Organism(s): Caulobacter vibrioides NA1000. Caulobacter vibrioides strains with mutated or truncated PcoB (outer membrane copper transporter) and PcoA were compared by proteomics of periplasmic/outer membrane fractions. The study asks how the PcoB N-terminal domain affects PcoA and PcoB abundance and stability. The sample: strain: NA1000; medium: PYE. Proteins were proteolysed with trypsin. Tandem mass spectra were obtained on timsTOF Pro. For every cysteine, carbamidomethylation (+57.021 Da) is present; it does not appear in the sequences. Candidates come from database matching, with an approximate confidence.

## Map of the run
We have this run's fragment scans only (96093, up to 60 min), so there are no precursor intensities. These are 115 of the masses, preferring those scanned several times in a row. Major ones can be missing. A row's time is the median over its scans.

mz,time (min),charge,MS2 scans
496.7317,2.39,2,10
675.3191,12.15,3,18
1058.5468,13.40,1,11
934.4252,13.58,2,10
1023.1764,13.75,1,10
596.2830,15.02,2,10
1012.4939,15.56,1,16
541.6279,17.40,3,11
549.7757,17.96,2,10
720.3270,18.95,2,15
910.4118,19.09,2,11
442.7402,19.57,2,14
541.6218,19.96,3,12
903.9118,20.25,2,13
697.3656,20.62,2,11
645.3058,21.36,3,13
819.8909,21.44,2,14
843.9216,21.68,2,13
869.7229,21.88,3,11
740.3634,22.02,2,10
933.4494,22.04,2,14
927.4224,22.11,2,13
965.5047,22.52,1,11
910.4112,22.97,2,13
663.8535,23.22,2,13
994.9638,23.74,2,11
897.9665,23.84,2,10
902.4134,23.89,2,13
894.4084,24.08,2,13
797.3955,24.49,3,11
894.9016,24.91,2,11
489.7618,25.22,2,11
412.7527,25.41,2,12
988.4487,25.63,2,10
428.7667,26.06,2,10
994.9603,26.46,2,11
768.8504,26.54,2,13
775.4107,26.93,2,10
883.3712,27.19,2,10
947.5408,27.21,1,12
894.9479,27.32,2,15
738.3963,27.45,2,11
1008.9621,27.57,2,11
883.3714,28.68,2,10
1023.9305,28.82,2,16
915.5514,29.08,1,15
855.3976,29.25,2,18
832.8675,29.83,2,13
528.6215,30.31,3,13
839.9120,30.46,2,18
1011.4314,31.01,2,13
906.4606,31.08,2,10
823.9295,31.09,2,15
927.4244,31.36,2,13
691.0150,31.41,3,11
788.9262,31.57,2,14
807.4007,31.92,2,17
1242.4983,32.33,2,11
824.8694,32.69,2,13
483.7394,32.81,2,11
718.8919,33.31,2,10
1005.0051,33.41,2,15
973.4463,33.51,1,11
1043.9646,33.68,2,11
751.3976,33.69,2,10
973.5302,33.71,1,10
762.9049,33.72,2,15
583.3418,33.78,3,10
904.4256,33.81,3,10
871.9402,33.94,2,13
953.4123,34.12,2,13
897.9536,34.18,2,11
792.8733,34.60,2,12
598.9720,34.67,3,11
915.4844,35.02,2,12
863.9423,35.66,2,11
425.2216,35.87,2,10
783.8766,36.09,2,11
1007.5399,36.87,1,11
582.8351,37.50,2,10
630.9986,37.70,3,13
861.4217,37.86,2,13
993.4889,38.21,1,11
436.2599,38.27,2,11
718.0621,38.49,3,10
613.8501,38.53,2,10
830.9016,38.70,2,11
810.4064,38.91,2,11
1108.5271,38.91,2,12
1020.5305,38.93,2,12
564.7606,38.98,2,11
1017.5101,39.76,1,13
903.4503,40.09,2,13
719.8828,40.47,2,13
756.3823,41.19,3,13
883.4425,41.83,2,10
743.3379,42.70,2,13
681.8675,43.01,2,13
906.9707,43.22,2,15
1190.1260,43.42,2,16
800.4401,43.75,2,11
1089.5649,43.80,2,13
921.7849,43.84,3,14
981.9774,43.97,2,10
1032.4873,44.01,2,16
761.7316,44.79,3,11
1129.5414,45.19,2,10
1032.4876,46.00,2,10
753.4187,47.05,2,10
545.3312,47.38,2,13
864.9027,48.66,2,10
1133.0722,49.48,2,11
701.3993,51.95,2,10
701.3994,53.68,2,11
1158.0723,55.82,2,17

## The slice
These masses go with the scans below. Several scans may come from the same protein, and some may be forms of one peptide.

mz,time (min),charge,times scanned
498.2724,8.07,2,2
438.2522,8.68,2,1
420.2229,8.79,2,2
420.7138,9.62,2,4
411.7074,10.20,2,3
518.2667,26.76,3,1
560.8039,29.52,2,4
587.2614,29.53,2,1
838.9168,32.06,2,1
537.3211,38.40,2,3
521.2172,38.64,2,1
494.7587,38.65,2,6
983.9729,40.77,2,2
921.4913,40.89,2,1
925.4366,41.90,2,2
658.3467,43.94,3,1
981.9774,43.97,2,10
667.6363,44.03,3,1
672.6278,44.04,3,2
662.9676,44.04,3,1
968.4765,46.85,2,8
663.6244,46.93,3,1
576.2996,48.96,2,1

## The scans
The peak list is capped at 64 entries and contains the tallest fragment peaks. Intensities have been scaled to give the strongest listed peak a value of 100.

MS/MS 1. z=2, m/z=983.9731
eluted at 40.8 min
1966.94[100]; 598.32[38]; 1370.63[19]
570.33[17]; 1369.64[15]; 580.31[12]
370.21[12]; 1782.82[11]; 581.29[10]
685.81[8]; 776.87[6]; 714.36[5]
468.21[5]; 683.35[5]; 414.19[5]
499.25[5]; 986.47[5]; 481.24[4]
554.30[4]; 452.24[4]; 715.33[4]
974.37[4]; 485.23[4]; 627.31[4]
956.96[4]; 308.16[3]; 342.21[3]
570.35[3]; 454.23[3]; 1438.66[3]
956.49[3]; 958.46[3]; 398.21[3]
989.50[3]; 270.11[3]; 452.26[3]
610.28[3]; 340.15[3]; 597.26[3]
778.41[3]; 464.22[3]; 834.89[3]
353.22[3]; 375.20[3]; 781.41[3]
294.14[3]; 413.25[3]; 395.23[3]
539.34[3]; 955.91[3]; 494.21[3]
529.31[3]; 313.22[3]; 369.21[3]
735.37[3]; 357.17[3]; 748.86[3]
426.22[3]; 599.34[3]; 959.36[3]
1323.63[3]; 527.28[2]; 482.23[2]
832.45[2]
Putative peptide: LAGQEVPAW[+3.9949]DDVETSFAK
Match confidence: 40%
From: DUF1993 domain-containing protein (CCNA_03769, A0A0H3CD32), if the peptide is right
Explained peaks: {"1966.94": "precursor", "598.32": "b6", "570.33": "a6", "1369.64": "y12", "580.31": "b6-H2O", "370.21": "b4", "1782.82": "y16", "581.29": "b6-NH3", "499.25": "b5", "481.24": "b5-H2O", "454.23": "int. QEVP", "956.49": "b9", "452.26": "y4", "781.41": "y7", "482.23": "b5-NH3"}

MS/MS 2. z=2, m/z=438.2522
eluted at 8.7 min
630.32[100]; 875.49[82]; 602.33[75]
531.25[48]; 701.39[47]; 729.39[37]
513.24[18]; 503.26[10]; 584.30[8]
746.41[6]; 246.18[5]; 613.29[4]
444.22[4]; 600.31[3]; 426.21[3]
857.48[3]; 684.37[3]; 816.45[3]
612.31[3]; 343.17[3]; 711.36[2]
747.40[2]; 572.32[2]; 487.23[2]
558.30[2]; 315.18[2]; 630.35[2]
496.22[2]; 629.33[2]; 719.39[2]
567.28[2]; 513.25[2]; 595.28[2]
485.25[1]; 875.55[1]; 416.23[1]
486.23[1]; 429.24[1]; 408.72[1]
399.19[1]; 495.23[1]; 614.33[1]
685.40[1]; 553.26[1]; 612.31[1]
Putative peptide: RGETSVVK
Match confidence: 99%
From: DUF1993 domain-containing protein (CCNA_03769, A0A0H3CD32)
Explained peaks: {"630.32": "b6", "875.49": "precursor", "602.33": "a6", "531.25": "b5", "701.39": "a7", "729.39": "b7", "513.24": "b5-H2O", "503.26": "a5", "246.18": "y2", "613.29": "b6-NH3", "444.22": "b4", "426.21": "b4-H2O", "612.31": "b6-H2O", "343.17": "b3", "315.18": "a3", "719.39": "y7", "416.23": "a4", "429.24": "precursor-H2O++"}

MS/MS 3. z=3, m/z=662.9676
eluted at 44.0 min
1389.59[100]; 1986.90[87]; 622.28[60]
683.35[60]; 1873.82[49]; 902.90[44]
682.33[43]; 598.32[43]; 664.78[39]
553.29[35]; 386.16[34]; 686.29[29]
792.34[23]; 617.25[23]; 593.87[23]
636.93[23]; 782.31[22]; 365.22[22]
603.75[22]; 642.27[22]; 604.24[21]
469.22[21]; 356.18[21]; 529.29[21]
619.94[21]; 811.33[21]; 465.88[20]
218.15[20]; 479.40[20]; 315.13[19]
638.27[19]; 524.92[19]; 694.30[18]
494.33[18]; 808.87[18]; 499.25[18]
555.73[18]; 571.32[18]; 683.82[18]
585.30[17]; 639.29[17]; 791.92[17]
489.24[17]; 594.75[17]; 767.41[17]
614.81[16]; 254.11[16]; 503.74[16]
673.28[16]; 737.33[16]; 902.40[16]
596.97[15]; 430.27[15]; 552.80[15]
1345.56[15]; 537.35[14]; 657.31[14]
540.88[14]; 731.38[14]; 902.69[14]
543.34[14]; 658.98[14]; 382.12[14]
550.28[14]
Putative peptide: LAGQEVPAWDDVETSFAK + an aluminium ion in place of three protons (+23.958 Da) (site open)
Match confidence: 40%
From: DUF1993 domain-containing protein (CCNA_03769, A0A0H3CD32), if the peptide is right
Explained peaks: {"1389.59": "y12", "1986.90": "precursor", "1873.82": "y17", "682.33": "y6", "598.32": "b6", "553.29": "y5", "686.29": "y12-H2O++", "365.22": "y3", "218.15": "y2", "315.13": "int. GQE", "638.27": "y11-NH3++", "499.25": "b5"}

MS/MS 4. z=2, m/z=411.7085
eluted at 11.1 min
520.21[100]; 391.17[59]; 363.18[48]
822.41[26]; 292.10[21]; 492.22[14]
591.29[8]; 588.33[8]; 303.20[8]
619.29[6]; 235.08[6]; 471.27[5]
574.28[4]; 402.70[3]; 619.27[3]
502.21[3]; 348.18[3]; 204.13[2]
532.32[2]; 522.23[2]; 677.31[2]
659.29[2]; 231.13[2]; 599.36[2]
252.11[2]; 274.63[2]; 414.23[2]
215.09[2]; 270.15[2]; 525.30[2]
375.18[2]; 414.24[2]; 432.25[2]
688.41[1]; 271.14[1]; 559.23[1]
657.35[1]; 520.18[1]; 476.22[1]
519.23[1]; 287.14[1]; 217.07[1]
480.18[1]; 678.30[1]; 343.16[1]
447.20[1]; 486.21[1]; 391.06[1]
Putative peptide: HN[-17.0265]GVEVGK
Match confidence: 65%
From: DUF1993 domain-containing protein (CCNA_03769, A0A0H3CD32), if the peptide is right
Explained peaks: {"520.21": "b5", "391.17": "b4", "363.18": "a4", "822.41": "precursor", "292.10": "b3", "492.22": "a5", "591.29": "a6", "588.33": "y6", "303.20": "y3", "619.29": "b6", "235.08": "b2", "402.70": "precursor-H2O++", "502.21": "b5-H2O", "204.13": "y2", "414.24": "y4-H2O", "432.25": "y4", "217.07": "b2-H2O"}

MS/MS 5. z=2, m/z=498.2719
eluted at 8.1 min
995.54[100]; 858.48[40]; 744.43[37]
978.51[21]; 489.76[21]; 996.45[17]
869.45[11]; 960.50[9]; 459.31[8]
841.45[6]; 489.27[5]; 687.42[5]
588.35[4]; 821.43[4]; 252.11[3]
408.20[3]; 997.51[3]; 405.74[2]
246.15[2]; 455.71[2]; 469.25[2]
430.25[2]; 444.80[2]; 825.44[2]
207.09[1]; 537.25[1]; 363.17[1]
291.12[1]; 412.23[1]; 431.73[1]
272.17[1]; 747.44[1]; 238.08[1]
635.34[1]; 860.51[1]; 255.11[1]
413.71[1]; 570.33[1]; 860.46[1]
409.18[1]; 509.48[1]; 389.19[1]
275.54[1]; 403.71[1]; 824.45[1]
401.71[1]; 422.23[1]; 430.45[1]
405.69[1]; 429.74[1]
Putative peptide: HNGVEVGKR
Match confidence: 99%
From: DUF1993 domain-containing protein (CCNA_03769, A0A0H3CD32)
Explained peaks: {"995.54": "precursor", "858.48": "y8", "744.43": "y7", "489.76": "precursor-NH3++", "459.31": "y4", "841.45": "y8-NH3", "489.27": "precursor-H2O++", "687.42": "y6", "588.35": "y5", "821.43": "b8", "252.11": "b2", "408.20": "b4", "537.25": "b5", "291.12": "b3-H2O", "570.33": "y5-H2O", "429.74": "y8++"}

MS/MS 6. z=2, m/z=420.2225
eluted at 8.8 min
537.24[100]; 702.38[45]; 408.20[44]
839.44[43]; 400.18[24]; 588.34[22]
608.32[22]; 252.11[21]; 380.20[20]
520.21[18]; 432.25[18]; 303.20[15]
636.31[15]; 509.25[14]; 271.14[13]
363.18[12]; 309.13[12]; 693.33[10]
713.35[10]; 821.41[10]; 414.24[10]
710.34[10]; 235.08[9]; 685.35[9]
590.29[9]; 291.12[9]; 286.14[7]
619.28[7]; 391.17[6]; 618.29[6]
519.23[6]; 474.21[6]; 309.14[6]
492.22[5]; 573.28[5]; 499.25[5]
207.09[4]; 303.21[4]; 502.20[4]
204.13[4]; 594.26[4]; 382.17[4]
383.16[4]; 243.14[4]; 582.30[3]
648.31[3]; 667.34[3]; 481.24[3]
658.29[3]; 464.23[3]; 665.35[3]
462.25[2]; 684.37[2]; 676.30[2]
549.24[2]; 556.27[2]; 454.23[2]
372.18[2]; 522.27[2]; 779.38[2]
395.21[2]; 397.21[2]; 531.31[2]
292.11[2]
Compared with scan 5, the neutral mass is about 156.10 Da lighter. Recurring here: scan 5's b2, b4 and b5. Moved by the same mass: scan 5's y4 to 303.20 (y3 here), y5 to 432.25 (y4 here), y6 to 531.31 (y5 here), y7 to 588.34 (y6 here), y8 to 702.38 (y7 here).
Putative peptide: HNGVEVGK
Match confidence: 99%
From: DUF1993 domain-containing protein (CCNA_03769, A0A0H3CD32)
Explained peaks: {"537.24": "b5", "702.38": "y7", "408.20": "b4", "839.44": "precursor", "400.18": "int. NGVE", "588.34": "y6", "608.32": "a6", "252.11": "b2", "380.20": "a4", "520.21": "b5-NH3", "432.25": "y4", "303.20": "y3", "636.31": "b6", "509.25": "a5", "271.14": "int. NGV", "309.13": "b3", "693.33": "b7", "414.24": "y4-H2O", "235.08": "b2-NH3", "685.35": "y7-NH3", "291.12": "b3-H2O", "286.14": "int. GVE", "619.28": "b6-NH3", "391.17": "b4-NH3", "519.23": "b5-H2O", "204.13": "y2", "684.37": "y7-H2O", "676.30": "b7-NH3", "531.31": "y5", "292.11": "b3-NH3"}

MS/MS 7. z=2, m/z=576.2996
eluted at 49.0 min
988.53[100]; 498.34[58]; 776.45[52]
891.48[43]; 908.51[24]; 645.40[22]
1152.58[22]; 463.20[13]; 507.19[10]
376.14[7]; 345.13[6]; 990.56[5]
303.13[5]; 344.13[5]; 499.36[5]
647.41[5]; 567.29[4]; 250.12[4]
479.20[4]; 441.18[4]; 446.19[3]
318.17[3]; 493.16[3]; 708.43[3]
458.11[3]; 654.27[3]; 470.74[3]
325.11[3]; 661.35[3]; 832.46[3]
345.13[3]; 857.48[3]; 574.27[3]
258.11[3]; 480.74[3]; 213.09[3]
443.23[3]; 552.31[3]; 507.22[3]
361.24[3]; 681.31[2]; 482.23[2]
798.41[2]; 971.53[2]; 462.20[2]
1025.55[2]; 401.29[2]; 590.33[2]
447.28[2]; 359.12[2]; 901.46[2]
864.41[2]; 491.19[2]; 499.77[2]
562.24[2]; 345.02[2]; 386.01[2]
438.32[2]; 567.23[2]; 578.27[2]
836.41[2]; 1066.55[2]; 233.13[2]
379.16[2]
Putative peptide: YPDMFPLIR
Match confidence: 99%
From: DUF1993 domain-containing protein (CCNA_03769, A0A0H3CD32)
Explained peaks: {"988.53": "y8", "498.34": "y4", "776.45": "y6", "891.48": "y7", "645.40": "y5", "507.19": "b4", "376.14": "b3", "344.13": "int. PDM", "567.29": "precursor-H2O++", "654.27": "b5", "213.09": "int. PD", "401.29": "y3", "864.41": "b7", "233.13": "a2"}

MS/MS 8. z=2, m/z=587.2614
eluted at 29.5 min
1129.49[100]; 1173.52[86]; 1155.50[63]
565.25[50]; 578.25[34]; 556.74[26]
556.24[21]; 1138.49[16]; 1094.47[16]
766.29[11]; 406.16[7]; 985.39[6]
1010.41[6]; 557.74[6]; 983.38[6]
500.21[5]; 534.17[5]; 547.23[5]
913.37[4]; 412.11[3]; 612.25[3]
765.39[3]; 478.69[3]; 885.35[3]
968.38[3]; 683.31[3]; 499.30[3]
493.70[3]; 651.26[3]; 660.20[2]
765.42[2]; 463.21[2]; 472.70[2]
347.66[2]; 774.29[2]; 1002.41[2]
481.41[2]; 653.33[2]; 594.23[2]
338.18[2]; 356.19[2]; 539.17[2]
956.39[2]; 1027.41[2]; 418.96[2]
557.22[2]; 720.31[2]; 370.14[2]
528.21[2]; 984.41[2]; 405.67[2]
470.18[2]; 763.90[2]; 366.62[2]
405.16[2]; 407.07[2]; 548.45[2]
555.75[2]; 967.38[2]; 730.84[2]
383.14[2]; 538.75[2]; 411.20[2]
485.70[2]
Putative peptide: not identified

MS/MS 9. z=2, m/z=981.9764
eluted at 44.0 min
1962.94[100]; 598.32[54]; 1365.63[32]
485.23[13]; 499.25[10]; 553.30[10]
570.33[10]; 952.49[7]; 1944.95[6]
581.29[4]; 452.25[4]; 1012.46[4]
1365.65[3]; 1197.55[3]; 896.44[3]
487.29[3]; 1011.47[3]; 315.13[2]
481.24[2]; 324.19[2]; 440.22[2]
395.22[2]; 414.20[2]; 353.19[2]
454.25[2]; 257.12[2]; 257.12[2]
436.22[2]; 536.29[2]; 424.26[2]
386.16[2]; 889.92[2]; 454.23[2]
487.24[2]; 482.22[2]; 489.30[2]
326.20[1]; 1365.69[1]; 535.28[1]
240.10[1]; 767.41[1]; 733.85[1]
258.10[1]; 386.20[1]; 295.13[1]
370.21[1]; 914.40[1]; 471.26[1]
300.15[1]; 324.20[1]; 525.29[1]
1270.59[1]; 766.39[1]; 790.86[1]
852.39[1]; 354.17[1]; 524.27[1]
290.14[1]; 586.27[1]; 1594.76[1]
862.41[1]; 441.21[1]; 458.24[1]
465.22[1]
Putative peptide: LAGQEVPAWDDVETSFAK
Match confidence: 99%
From: DUF1993 domain-containing protein (CCNA_03769, A0A0H3CD32)
Explained peaks: {"1962.94": "precursor", "598.32": "b6", "1365.63": "y12", "499.25": "b5", "553.30": "y5", "570.33": "a6", "952.49": "b9", "581.29": "b6-NH3", "452.25": "y4", "1197.55": "y10", "896.44": "y8", "1011.47": "y9", "315.13": "int. GQE", "481.24": "b5-H2O", "414.20": "int. GQEV", "353.19": "b4-NH3", "454.25": "int. VPAW", "257.12": "int. AGQ", "889.92": "y16++", "454.23": "int. QEVP", "482.22": "b5-NH3", "535.28": "y5-H2O", "370.21": "b4", "471.26": "a5", "766.39": "b8", "852.39": "y15-H2O++"}

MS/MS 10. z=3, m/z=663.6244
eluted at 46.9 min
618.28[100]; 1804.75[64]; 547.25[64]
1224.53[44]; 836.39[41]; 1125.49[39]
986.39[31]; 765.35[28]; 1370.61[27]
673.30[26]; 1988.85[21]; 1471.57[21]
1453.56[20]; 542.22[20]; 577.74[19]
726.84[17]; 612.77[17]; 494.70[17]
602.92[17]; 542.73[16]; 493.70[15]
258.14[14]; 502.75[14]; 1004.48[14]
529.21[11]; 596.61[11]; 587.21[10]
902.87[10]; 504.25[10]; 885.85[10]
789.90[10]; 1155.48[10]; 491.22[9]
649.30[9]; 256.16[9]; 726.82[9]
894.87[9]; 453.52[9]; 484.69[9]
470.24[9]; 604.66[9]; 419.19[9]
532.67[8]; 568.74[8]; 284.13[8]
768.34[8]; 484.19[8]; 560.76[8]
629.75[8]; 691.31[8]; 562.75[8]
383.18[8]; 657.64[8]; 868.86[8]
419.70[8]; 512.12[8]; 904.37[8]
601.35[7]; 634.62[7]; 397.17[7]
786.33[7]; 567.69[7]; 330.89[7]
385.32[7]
Putative peptide: AIAYVEGLDPAAFAGAEDR with an iron(III) ion in place of three protons (+52.911 Da) (unlocalised)
Match confidence: 90%
From: DUF1993 domain-containing protein (CCNA_03769, A0A0H3CD32)
Explained peaks: {"618.28": "y6", "1804.75": "y17", "547.25": "y5", "1224.53": "b12", "836.39": "y8", "765.35": "y7", "1988.85": "precursor", "1471.57": "y14", "1453.56": "y14-H2O", "502.75": "y10++", "1004.48": "y10", "902.87": "y17++", "256.16": "b3", "419.19": "y3", "383.18": "y7++"}

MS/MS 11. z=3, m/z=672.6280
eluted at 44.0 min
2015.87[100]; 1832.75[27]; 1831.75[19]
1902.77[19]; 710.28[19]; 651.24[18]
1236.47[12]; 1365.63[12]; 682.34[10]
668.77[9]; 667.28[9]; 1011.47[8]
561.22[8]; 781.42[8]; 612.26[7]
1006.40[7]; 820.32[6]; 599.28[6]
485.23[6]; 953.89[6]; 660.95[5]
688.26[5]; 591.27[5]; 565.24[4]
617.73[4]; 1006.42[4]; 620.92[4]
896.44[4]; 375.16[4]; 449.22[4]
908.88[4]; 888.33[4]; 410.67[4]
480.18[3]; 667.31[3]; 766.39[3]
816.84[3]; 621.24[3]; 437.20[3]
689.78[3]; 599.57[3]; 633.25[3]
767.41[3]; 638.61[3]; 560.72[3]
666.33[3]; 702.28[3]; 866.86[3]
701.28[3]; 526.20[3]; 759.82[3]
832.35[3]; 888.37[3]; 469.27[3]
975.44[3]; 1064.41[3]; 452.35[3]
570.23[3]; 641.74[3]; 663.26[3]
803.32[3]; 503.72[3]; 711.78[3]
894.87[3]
Putative peptide: LAGQEVPAWDDVETSFAK and an iron(III) ion in place of three protons (+52.911 Da), position not fixed by the fragments
Match confidence: 40%
From: DUF1993 domain-containing protein (CCNA_03769, A0A0H3CD32), if the peptide is right
Explained peaks: {"2015.87": "precursor", "1832.75": "y16 M+1", "1831.75": "y16", "1902.77": "y17", "651.24": "b6", "1365.63": "y12", "682.34": "y6", "1011.47": "y9", "781.42": "y7", "599.28": "y10++", "896.44": "y8"}

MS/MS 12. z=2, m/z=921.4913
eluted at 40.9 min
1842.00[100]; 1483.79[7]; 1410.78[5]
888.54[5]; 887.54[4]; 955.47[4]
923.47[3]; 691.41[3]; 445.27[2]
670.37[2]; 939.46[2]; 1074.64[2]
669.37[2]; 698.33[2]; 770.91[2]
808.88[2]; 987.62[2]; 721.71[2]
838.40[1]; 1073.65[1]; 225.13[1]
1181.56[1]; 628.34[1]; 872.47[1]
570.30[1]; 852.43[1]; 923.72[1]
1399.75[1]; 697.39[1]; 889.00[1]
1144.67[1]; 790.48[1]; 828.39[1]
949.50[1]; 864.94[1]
Putative peptide: TLSMHQASVPVFVQGLK
Match confidence: 90%
From: DUF1993 domain-containing protein (CCNA_03769, A0A0H3CD32)
Explained peaks: {"1842.00": "precursor", "887.54": "y8", "955.47": "b9", "691.41": "y6", "445.27": "y4", "698.33": "b6", "770.91": "y14++", "838.40": "b8-H2O", "1073.65": "y10", "1144.67": "y11", "790.48": "y7"}

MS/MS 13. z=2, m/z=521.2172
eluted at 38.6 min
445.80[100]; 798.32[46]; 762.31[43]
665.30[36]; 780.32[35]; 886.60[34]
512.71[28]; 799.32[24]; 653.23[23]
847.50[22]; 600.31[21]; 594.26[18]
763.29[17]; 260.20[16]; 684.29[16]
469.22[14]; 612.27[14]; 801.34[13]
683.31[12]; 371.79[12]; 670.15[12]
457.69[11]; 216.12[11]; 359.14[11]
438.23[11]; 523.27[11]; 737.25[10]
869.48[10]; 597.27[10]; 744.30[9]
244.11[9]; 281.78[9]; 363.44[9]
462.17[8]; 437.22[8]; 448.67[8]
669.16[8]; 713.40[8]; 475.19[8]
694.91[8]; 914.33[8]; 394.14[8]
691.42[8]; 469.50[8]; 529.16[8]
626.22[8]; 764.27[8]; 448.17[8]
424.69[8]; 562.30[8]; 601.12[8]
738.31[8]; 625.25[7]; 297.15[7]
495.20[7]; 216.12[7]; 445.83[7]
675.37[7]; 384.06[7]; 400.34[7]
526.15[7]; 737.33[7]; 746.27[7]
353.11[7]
Putative peptide: GWDADALLK with an iron(III) ion in place of three protons (+52.911 Da); the site is not settled
Match confidence: 90%
From: DUF1993 domain-containing protein (CCNA_03769, A0A0H3CD32)
Explained peaks: {"798.32": "y7", "780.32": "y7-H2O", "594.26": "y5-H2O", "260.20": "y2", "612.27": "y5", "683.31": "y6", "216.12": "a2", "359.14": "b3", "244.11": "b2"}

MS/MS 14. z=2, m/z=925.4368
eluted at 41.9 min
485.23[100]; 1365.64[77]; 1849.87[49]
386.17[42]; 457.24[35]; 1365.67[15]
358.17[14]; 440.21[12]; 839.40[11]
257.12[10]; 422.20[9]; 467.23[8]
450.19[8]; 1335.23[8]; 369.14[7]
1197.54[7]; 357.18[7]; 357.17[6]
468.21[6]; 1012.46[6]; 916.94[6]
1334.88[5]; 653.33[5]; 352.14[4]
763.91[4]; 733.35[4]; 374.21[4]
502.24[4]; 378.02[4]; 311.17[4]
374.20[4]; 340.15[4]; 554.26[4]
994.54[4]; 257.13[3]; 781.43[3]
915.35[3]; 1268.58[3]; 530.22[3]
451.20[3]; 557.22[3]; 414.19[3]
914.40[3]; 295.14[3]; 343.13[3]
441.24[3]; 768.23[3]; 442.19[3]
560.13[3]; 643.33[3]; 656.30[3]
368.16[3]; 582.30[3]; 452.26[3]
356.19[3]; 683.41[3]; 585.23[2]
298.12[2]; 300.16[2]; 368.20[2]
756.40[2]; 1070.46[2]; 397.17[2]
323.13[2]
Against scan 9, the neutral mass is about 113.08 Da lighter. The peaks in common include that scan's y4, y10 and y12. Moved by the same mass: scan 9's b5 to 386.17 (b4 here), b6 to 485.23 (b5 here), b8 to 653.33 (b7 here), b9 to 839.40 (b8 here).
Putative peptide: AGQEVPAWDDVETSFAK
Match confidence: 90%
From: DUF1993 domain-containing protein (CCNA_03769, A0A0H3CD32)
Explained peaks: {"485.23": "b5", "1365.64": "y12", "1849.87": "precursor", "386.17": "b4", "457.24": "a5", "358.17": "a4", "440.21": "y8-NH3++", "839.40": "b8", "257.12": "b3", "467.23": "b5-H2O", "369.14": "b4-NH3", "1197.54": "y10", "357.18": "int. QEV", "468.21": "b5-NH3", "916.94": "precursor-NH3++", "653.33": "b7", "1268.58": "y11", "368.16": "b4-H2O", "582.30": "b6", "452.26": "y4", "585.23": "int. PAWDD"}

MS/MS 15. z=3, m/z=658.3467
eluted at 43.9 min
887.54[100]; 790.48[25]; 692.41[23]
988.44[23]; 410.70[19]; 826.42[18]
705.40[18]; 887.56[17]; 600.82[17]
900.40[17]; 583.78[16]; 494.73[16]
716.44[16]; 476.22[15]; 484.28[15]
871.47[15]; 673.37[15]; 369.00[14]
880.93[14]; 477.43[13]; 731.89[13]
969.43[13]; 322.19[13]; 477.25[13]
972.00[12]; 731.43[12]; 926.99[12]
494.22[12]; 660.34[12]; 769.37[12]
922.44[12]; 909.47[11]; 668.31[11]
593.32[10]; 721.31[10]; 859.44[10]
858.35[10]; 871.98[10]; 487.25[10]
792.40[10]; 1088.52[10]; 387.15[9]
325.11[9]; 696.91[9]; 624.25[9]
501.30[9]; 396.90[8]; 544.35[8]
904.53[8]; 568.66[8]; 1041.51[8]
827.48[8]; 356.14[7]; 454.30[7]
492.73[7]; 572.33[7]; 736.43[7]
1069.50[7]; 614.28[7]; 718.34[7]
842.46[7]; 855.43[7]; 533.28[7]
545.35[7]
Putative peptide: MTLSMHQASVPVFVQGLK
Match confidence: 90%
From: DUF1993 domain-containing protein (CCNA_03769, A0A0H3CD32)
Explained peaks: {"887.54": "y8", "790.48": "y7", "705.40": "y13++", "900.40": "b8", "583.78": "b11-NH3++", "969.43": "b9-H2O", "494.22": "b9++", "544.35": "y5", "356.14": "int. SMH"}

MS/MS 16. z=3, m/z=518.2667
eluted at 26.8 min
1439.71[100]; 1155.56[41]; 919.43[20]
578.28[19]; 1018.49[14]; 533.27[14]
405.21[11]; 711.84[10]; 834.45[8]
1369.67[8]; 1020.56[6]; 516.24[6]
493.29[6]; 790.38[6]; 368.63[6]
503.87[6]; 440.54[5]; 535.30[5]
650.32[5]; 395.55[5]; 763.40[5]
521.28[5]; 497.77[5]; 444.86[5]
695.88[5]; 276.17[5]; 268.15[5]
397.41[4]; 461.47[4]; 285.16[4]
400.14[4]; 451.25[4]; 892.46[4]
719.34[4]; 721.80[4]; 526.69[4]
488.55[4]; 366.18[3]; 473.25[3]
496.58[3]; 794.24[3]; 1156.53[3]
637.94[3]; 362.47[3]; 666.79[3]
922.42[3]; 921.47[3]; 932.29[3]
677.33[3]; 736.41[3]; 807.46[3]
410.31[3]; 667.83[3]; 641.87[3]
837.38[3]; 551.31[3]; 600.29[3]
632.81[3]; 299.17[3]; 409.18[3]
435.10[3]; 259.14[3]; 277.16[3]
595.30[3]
Putative peptide: IANVHVEAWQETR
Match confidence: 99%
From: PaaI-family thioesterase (CCNA_03761, A0A0H3CFV5)
Explained peaks: {"1439.71": "y12", "1155.56": "y9", "919.43": "y7", "578.28": "y9++", "1018.49": "y8", "533.27": "y4", "405.21": "y3", "711.84": "y12-NH3++", "834.45": "b8", "516.24": "y4-NH3", "790.38": "y6", "535.30": "b5", "763.40": "b7", "276.17": "y2", "268.15": "b5++", "285.16": "int. ANV", "719.34": "y5", "366.18": "int. HVE", "299.17": "b3", "259.14": "y2-NH3"}

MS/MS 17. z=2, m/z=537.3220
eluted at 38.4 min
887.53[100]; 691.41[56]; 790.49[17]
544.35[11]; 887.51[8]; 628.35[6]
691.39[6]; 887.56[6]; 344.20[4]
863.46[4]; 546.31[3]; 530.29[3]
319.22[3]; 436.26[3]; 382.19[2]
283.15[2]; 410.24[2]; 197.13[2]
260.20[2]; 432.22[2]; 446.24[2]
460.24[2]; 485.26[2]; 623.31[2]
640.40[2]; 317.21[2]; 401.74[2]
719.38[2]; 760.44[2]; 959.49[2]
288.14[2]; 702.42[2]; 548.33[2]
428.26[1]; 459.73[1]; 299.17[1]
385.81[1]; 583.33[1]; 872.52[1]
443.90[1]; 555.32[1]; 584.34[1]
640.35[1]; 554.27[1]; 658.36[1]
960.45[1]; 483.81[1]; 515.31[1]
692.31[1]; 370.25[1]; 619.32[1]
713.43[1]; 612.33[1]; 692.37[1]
Against scan 12, this peptide measures about 768.34 Da lighter. Shared peaks include that scan's y6, y7 and y8.
Putative peptide: SVPVFVQGLK
Match confidence: 99%
From: DUF1993 domain-containing protein (CCNA_03769, A0A0H3CD32)
Explained peaks: {"887.53": "y8", "691.41": "y6", "790.49": "y7", "544.35": "y5", "628.35": "int. PVFVQG", "344.20": "int. PVF", "530.29": "b5", "197.13": "int. VP", "260.20": "y2", "432.22": "int. FVQG"}

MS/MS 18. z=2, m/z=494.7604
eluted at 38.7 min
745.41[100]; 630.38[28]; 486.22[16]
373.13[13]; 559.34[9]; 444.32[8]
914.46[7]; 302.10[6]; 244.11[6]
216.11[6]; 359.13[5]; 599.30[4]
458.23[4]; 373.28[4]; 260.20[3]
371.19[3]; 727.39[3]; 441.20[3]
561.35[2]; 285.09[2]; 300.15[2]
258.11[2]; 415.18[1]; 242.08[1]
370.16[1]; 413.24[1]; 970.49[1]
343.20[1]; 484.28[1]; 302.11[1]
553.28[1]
Relative to scan 13, this peptide measures about 52.91 Da lighter. The peaks in common include that scan's b2, b3 and y2. Moved by the same mass: that scan's y5 to 559.34, y6 to 630.38, y7 to 745.41.
Putative peptide: GWDADALLK
Match confidence: 99%
From: DUF1993 domain-containing protein (CCNA_03769, A0A0H3CD32)
Explained peaks: {"745.41": "y7", "630.38": "y6", "373.13": "int. DADA", "559.34": "y5", "444.32": "y4", "914.46": "y8-NH3", "302.10": "int. DAD", "244.11": "b2", "216.11": "a2", "359.13": "b3", "373.28": "y3", "260.20": "y2", "371.19": "int. ADAL", "727.39": "y7-H2O", "300.15": "int. DAL", "258.11": "int. ADA", "413.24": "int. DALL", "302.11": "int. WD"}

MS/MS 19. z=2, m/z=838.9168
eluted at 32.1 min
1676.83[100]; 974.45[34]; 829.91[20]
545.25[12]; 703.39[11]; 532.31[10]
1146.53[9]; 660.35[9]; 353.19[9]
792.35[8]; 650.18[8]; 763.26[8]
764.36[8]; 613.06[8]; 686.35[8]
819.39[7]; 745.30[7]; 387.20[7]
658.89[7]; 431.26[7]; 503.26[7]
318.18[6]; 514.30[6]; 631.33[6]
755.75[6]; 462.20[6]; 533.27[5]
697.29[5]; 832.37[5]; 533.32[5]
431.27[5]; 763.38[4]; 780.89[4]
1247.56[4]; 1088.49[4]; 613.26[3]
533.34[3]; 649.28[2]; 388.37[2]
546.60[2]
Putative peptide: IGFITGNPDQTASAER
Match confidence: 90%
From: SalR-family ligand-binding transcriptional regulator (CCNA_02440, A0A0H3CAN1)
Explained peaks: {"974.45": "y9", "829.91": "precursor-H2O++", "703.39": "b7", "532.31": "b5", "686.35": "b7-NH3", "318.18": "b3", "514.30": "b5-H2O", "533.27": "y5", "431.27": "b4", "1088.49": "y10"}

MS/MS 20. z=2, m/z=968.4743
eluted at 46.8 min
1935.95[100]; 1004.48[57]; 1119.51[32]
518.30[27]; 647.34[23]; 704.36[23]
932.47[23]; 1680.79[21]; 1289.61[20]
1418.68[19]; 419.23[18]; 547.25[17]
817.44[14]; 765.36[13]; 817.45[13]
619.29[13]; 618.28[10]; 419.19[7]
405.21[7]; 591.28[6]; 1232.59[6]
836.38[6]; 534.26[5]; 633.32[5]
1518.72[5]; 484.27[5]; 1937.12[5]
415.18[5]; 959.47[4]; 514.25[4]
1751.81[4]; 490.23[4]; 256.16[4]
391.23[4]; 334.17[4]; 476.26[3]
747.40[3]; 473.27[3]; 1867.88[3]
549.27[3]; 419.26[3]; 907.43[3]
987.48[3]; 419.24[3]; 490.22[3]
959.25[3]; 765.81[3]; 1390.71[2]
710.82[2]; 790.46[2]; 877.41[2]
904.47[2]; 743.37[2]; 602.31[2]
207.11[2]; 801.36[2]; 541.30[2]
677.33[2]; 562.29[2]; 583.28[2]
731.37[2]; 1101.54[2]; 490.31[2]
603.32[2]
Against scan 10, this peptide measures about 52.92 Da lighter. The peaks in common include that scan's b3, y3, y5, y6, y7, y8 and y10. Shifted by that mass: scan 10's y14 to 1418.68, y17 to 1751.81.
Putative peptide: AIAYVEGLDPAAFAGAEDR
Match confidence: 99%
From: DUF1993 domain-containing protein (CCNA_03769, A0A0H3CD32)
Explained peaks: {"1935.95": "precursor", "1004.48": "y10", "1119.51": "y11", "518.30": "b5", "647.34": "b6", "704.36": "b7", "932.47": "b9", "1680.79": "y16", "1289.61": "y13", "1418.68": "y14", "419.23": "b4", "547.25": "y5", "765.36": "y7", "817.45": "b8", "618.28": "y6", "419.19": "y3", "1232.59": "y12", "836.38": "y8", "415.18": "int. EGLD", "959.47": "precursor-H2O++", "1751.81": "y17", "490.23": "y4", "256.16": "b3", "391.23": "a4", "907.43": "y9", "490.31": "a5"}

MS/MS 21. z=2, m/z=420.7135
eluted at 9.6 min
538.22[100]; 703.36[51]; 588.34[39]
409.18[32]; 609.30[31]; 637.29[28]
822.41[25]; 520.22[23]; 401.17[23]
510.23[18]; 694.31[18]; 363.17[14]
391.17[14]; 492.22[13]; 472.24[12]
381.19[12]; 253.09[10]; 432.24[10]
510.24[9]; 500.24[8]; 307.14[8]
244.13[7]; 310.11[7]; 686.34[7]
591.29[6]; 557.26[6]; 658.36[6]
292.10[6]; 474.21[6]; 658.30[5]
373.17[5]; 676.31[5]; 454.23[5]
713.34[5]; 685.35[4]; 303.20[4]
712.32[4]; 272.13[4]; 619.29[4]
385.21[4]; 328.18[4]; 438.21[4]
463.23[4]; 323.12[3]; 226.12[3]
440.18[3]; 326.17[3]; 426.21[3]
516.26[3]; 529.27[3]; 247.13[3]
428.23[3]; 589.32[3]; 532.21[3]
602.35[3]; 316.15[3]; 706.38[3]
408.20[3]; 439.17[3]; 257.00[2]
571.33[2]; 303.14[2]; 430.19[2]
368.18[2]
Against scan 6, the neutral mass is about 0.98 Da heavier. Recurring here: that scan's y3, y4 and y6. Shifted by that mass: scan 6's b2 to 253.09, b3 to 310.11, b4 to 409.18, b5 to 538.22, b6 to 637.29.
Putative peptide: HN[+0.9840]GVEVGK
Match confidence: 99%
From: DUF1993 domain-containing protein (CCNA_03769, A0A0H3CD32)
Explained peaks: {"538.22": "b5", "703.36": "y7", "588.34": "y6", "409.18": "b4", "609.30": "a6", "637.29": "b6", "520.22": "b5-H2O", "401.17": "int. N[+0.9840]GVE", "510.23": "a5", "694.31": "b7", "391.17": "b4-H2O", "381.19": "a4", "253.09": "b2", "432.24": "y4", "310.11": "b3", "686.34": "y7-NH3", "292.10": "b3-H2O", "676.31": "b7-H2O", "685.35": "y7-H2O", "303.20": "y3", "272.13": "int. N[+0.9840]GV", "619.29": "b6-H2O", "385.21": "int. GVEV"}

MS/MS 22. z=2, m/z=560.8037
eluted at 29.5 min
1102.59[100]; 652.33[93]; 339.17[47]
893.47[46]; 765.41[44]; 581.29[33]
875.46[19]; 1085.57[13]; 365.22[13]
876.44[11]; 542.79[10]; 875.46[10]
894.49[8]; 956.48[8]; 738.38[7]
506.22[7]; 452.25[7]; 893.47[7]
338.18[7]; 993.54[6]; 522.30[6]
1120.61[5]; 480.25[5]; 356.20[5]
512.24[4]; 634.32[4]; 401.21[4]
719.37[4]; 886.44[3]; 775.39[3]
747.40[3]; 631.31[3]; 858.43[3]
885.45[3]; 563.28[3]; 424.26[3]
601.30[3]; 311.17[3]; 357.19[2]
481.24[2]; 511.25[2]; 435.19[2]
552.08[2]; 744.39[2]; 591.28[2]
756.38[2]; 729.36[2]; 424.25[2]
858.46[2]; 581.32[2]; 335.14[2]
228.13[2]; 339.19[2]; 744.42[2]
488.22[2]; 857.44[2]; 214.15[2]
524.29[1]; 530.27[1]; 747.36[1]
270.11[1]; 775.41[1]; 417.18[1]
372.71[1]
Putative peptide: QVQIATDFAK
Match confidence: 99%
From: DUF1993 domain-containing protein (CCNA_03769, A0A0H3CD32)
Explained peaks: {"652.33": "y6", "339.17": "b3-NH3", "765.41": "y7", "581.29": "y5", "365.22": "y3", "876.44": "y8-NH3", "875.46": "y8-H2O", "956.48": "b9-H2O", "738.38": "b7-H2O", "452.25": "b4-NH3", "893.47": "y8", "338.18": "b3-H2O", "522.30": "b5-H2O", "480.25": "y4", "356.20": "b3", "634.32": "y6-H2O", "886.44": "b8-NH3", "747.40": "y7-H2O", "885.45": "b8-H2O", "563.28": "y5-H2O", "435.19": "int. ATDF", "756.38": "b7", "228.13": "b2"}

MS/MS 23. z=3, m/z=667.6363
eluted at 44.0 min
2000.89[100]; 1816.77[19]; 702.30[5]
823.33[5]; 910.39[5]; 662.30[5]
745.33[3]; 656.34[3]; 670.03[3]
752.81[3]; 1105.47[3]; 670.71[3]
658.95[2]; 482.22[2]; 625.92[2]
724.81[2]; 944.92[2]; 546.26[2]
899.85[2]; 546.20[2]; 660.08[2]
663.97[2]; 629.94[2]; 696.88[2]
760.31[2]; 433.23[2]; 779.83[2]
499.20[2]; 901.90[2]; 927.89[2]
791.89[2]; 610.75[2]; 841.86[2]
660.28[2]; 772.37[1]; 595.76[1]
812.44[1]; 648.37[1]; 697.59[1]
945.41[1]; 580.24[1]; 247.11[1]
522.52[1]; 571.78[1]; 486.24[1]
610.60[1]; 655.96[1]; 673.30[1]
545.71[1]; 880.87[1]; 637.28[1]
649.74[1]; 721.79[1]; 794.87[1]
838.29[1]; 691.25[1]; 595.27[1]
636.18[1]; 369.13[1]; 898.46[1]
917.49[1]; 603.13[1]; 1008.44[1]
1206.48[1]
Putative peptide: LAGQEVPAWDDVETSFAK with a calcium ion in place of two protons (+37.947 Da); the site is not settled
Match confidence: 40%
From: DUF1993 domain-containing protein (CCNA_03769, A0A0H3CD32), if the peptide is right
Explained peaks: {"2000.89": "precursor", "1816.77": "y16", "702.30": "y12++", "1105.47": "b10", "482.22": "b5-NH3", "629.94": "y17+++"}

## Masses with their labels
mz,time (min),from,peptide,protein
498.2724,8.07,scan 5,HNGVEVGKR,DUF1993 domain-containing protein (A0A0H3CD32)
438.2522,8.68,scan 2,RGETSVVK,DUF1993 domain-containing protein (A0A0H3CD32)
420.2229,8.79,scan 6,HNGVEVGK,DUF1993 domain-containing protein (A0A0H3CD32)
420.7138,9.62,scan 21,HN[+0.9840]GVEVGK,DUF1993 domain-containing protein (A0A0H3CD32)
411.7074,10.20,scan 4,HN[-17.0265]GVEVGK (uncertain),"DUF1993 domain-containing protein (A0A0H3CD32), if the peptide is right"
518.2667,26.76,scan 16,IANVHVEAWQETR,PaaI-family thioesterase (A0A0H3CFV5)
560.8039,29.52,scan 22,QVQIATDFAK,DUF1993 domain-containing protein (A0A0H3CD32)
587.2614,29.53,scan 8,not assigned,-
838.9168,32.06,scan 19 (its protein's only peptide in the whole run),IGFITGNPDQTASAER,SalR-family ligand-binding transcriptional regulator (A0A0H3CAN1) (rests on one peptide)
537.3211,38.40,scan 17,SVPVFVQGLK,DUF1993 domain-containing protein (A0A0H3CD32)
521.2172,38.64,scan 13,GWDADALLK with an iron(III) ion in place of three protons (+52.911 Da); the site is not settled,DUF1993 domain-containing protein (A0A0H3CD32)
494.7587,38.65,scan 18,GWDADALLK,DUF1993 domain-containing protein (A0A0H3CD32)
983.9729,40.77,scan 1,LAGQEVPAW[+3.9949]DDVETSFAK (only a guess),"DUF1993 domain-containing protein (A0A0H3CD32), if the peptide is right"
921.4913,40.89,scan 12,TLSMHQASVPVFVQGLK,DUF1993 domain-containing protein (A0A0H3CD32)
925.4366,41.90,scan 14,AGQEVPAWDDVETSFAK,DUF1993 domain-containing protein (A0A0H3CD32)
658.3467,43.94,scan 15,MTLSMHQASVPVFVQGLK,DUF1993 domain-containing protein (A0A0H3CD32)
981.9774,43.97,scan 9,LAGQEVPAWDDVETSFAK,DUF1993 domain-containing protein (A0A0H3CD32)
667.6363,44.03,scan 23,"LAGQEVPAWDDVETSFAK plus a calcium ion in place of two protons (+37.947 Da), site not determined (only a guess)","DUF1993 domain-containing protein (A0A0H3CD32), if the peptide is right"
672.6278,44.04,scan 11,LAGQEVPAWDDVETSFAK with an iron(III) ion in place of three protons (+52.911 Da); the site is not settled (only a guess),"DUF1993 domain-containing protein (A0A0H3CD32), if the peptide is right"
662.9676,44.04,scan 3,LAGQEVPAWDDVETSFAK + an aluminium ion in place of three protons (+23.958 Da) (site open) (only a guess),"DUF1993 domain-containing protein (A0A0H3CD32), if the peptide is right"
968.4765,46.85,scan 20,AIAYVEGLDPAAFAGAEDR,DUF1993 domain-containing protein (A0A0H3CD32)
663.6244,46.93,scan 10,"AIAYVEGLDPAAFAGAEDR, carrying an iron(III) ion in place of three protons (+52.911 Da) at an undetermined site",DUF1993 domain-containing protein (A0A0H3CD32)
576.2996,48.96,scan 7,YPDMFPLIR,DUF1993 domain-containing protein (A0A0H3CD32)

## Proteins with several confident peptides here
- Scans 2, 5, 6, 7, 9, 10, 12, 13, 14, 15, 17, 18, 20, 21 and 22: 12 peptides of DUF1993 domain-containing protein (CCNA_03769, A0A0H3CD32). These scans cover residues 1-18, 35-43, 47-65, 71-88, 96-114, 121-128 and 154-162 of its 168 residues. Scans 1, 3, 4, 11 and 23 may belong here too.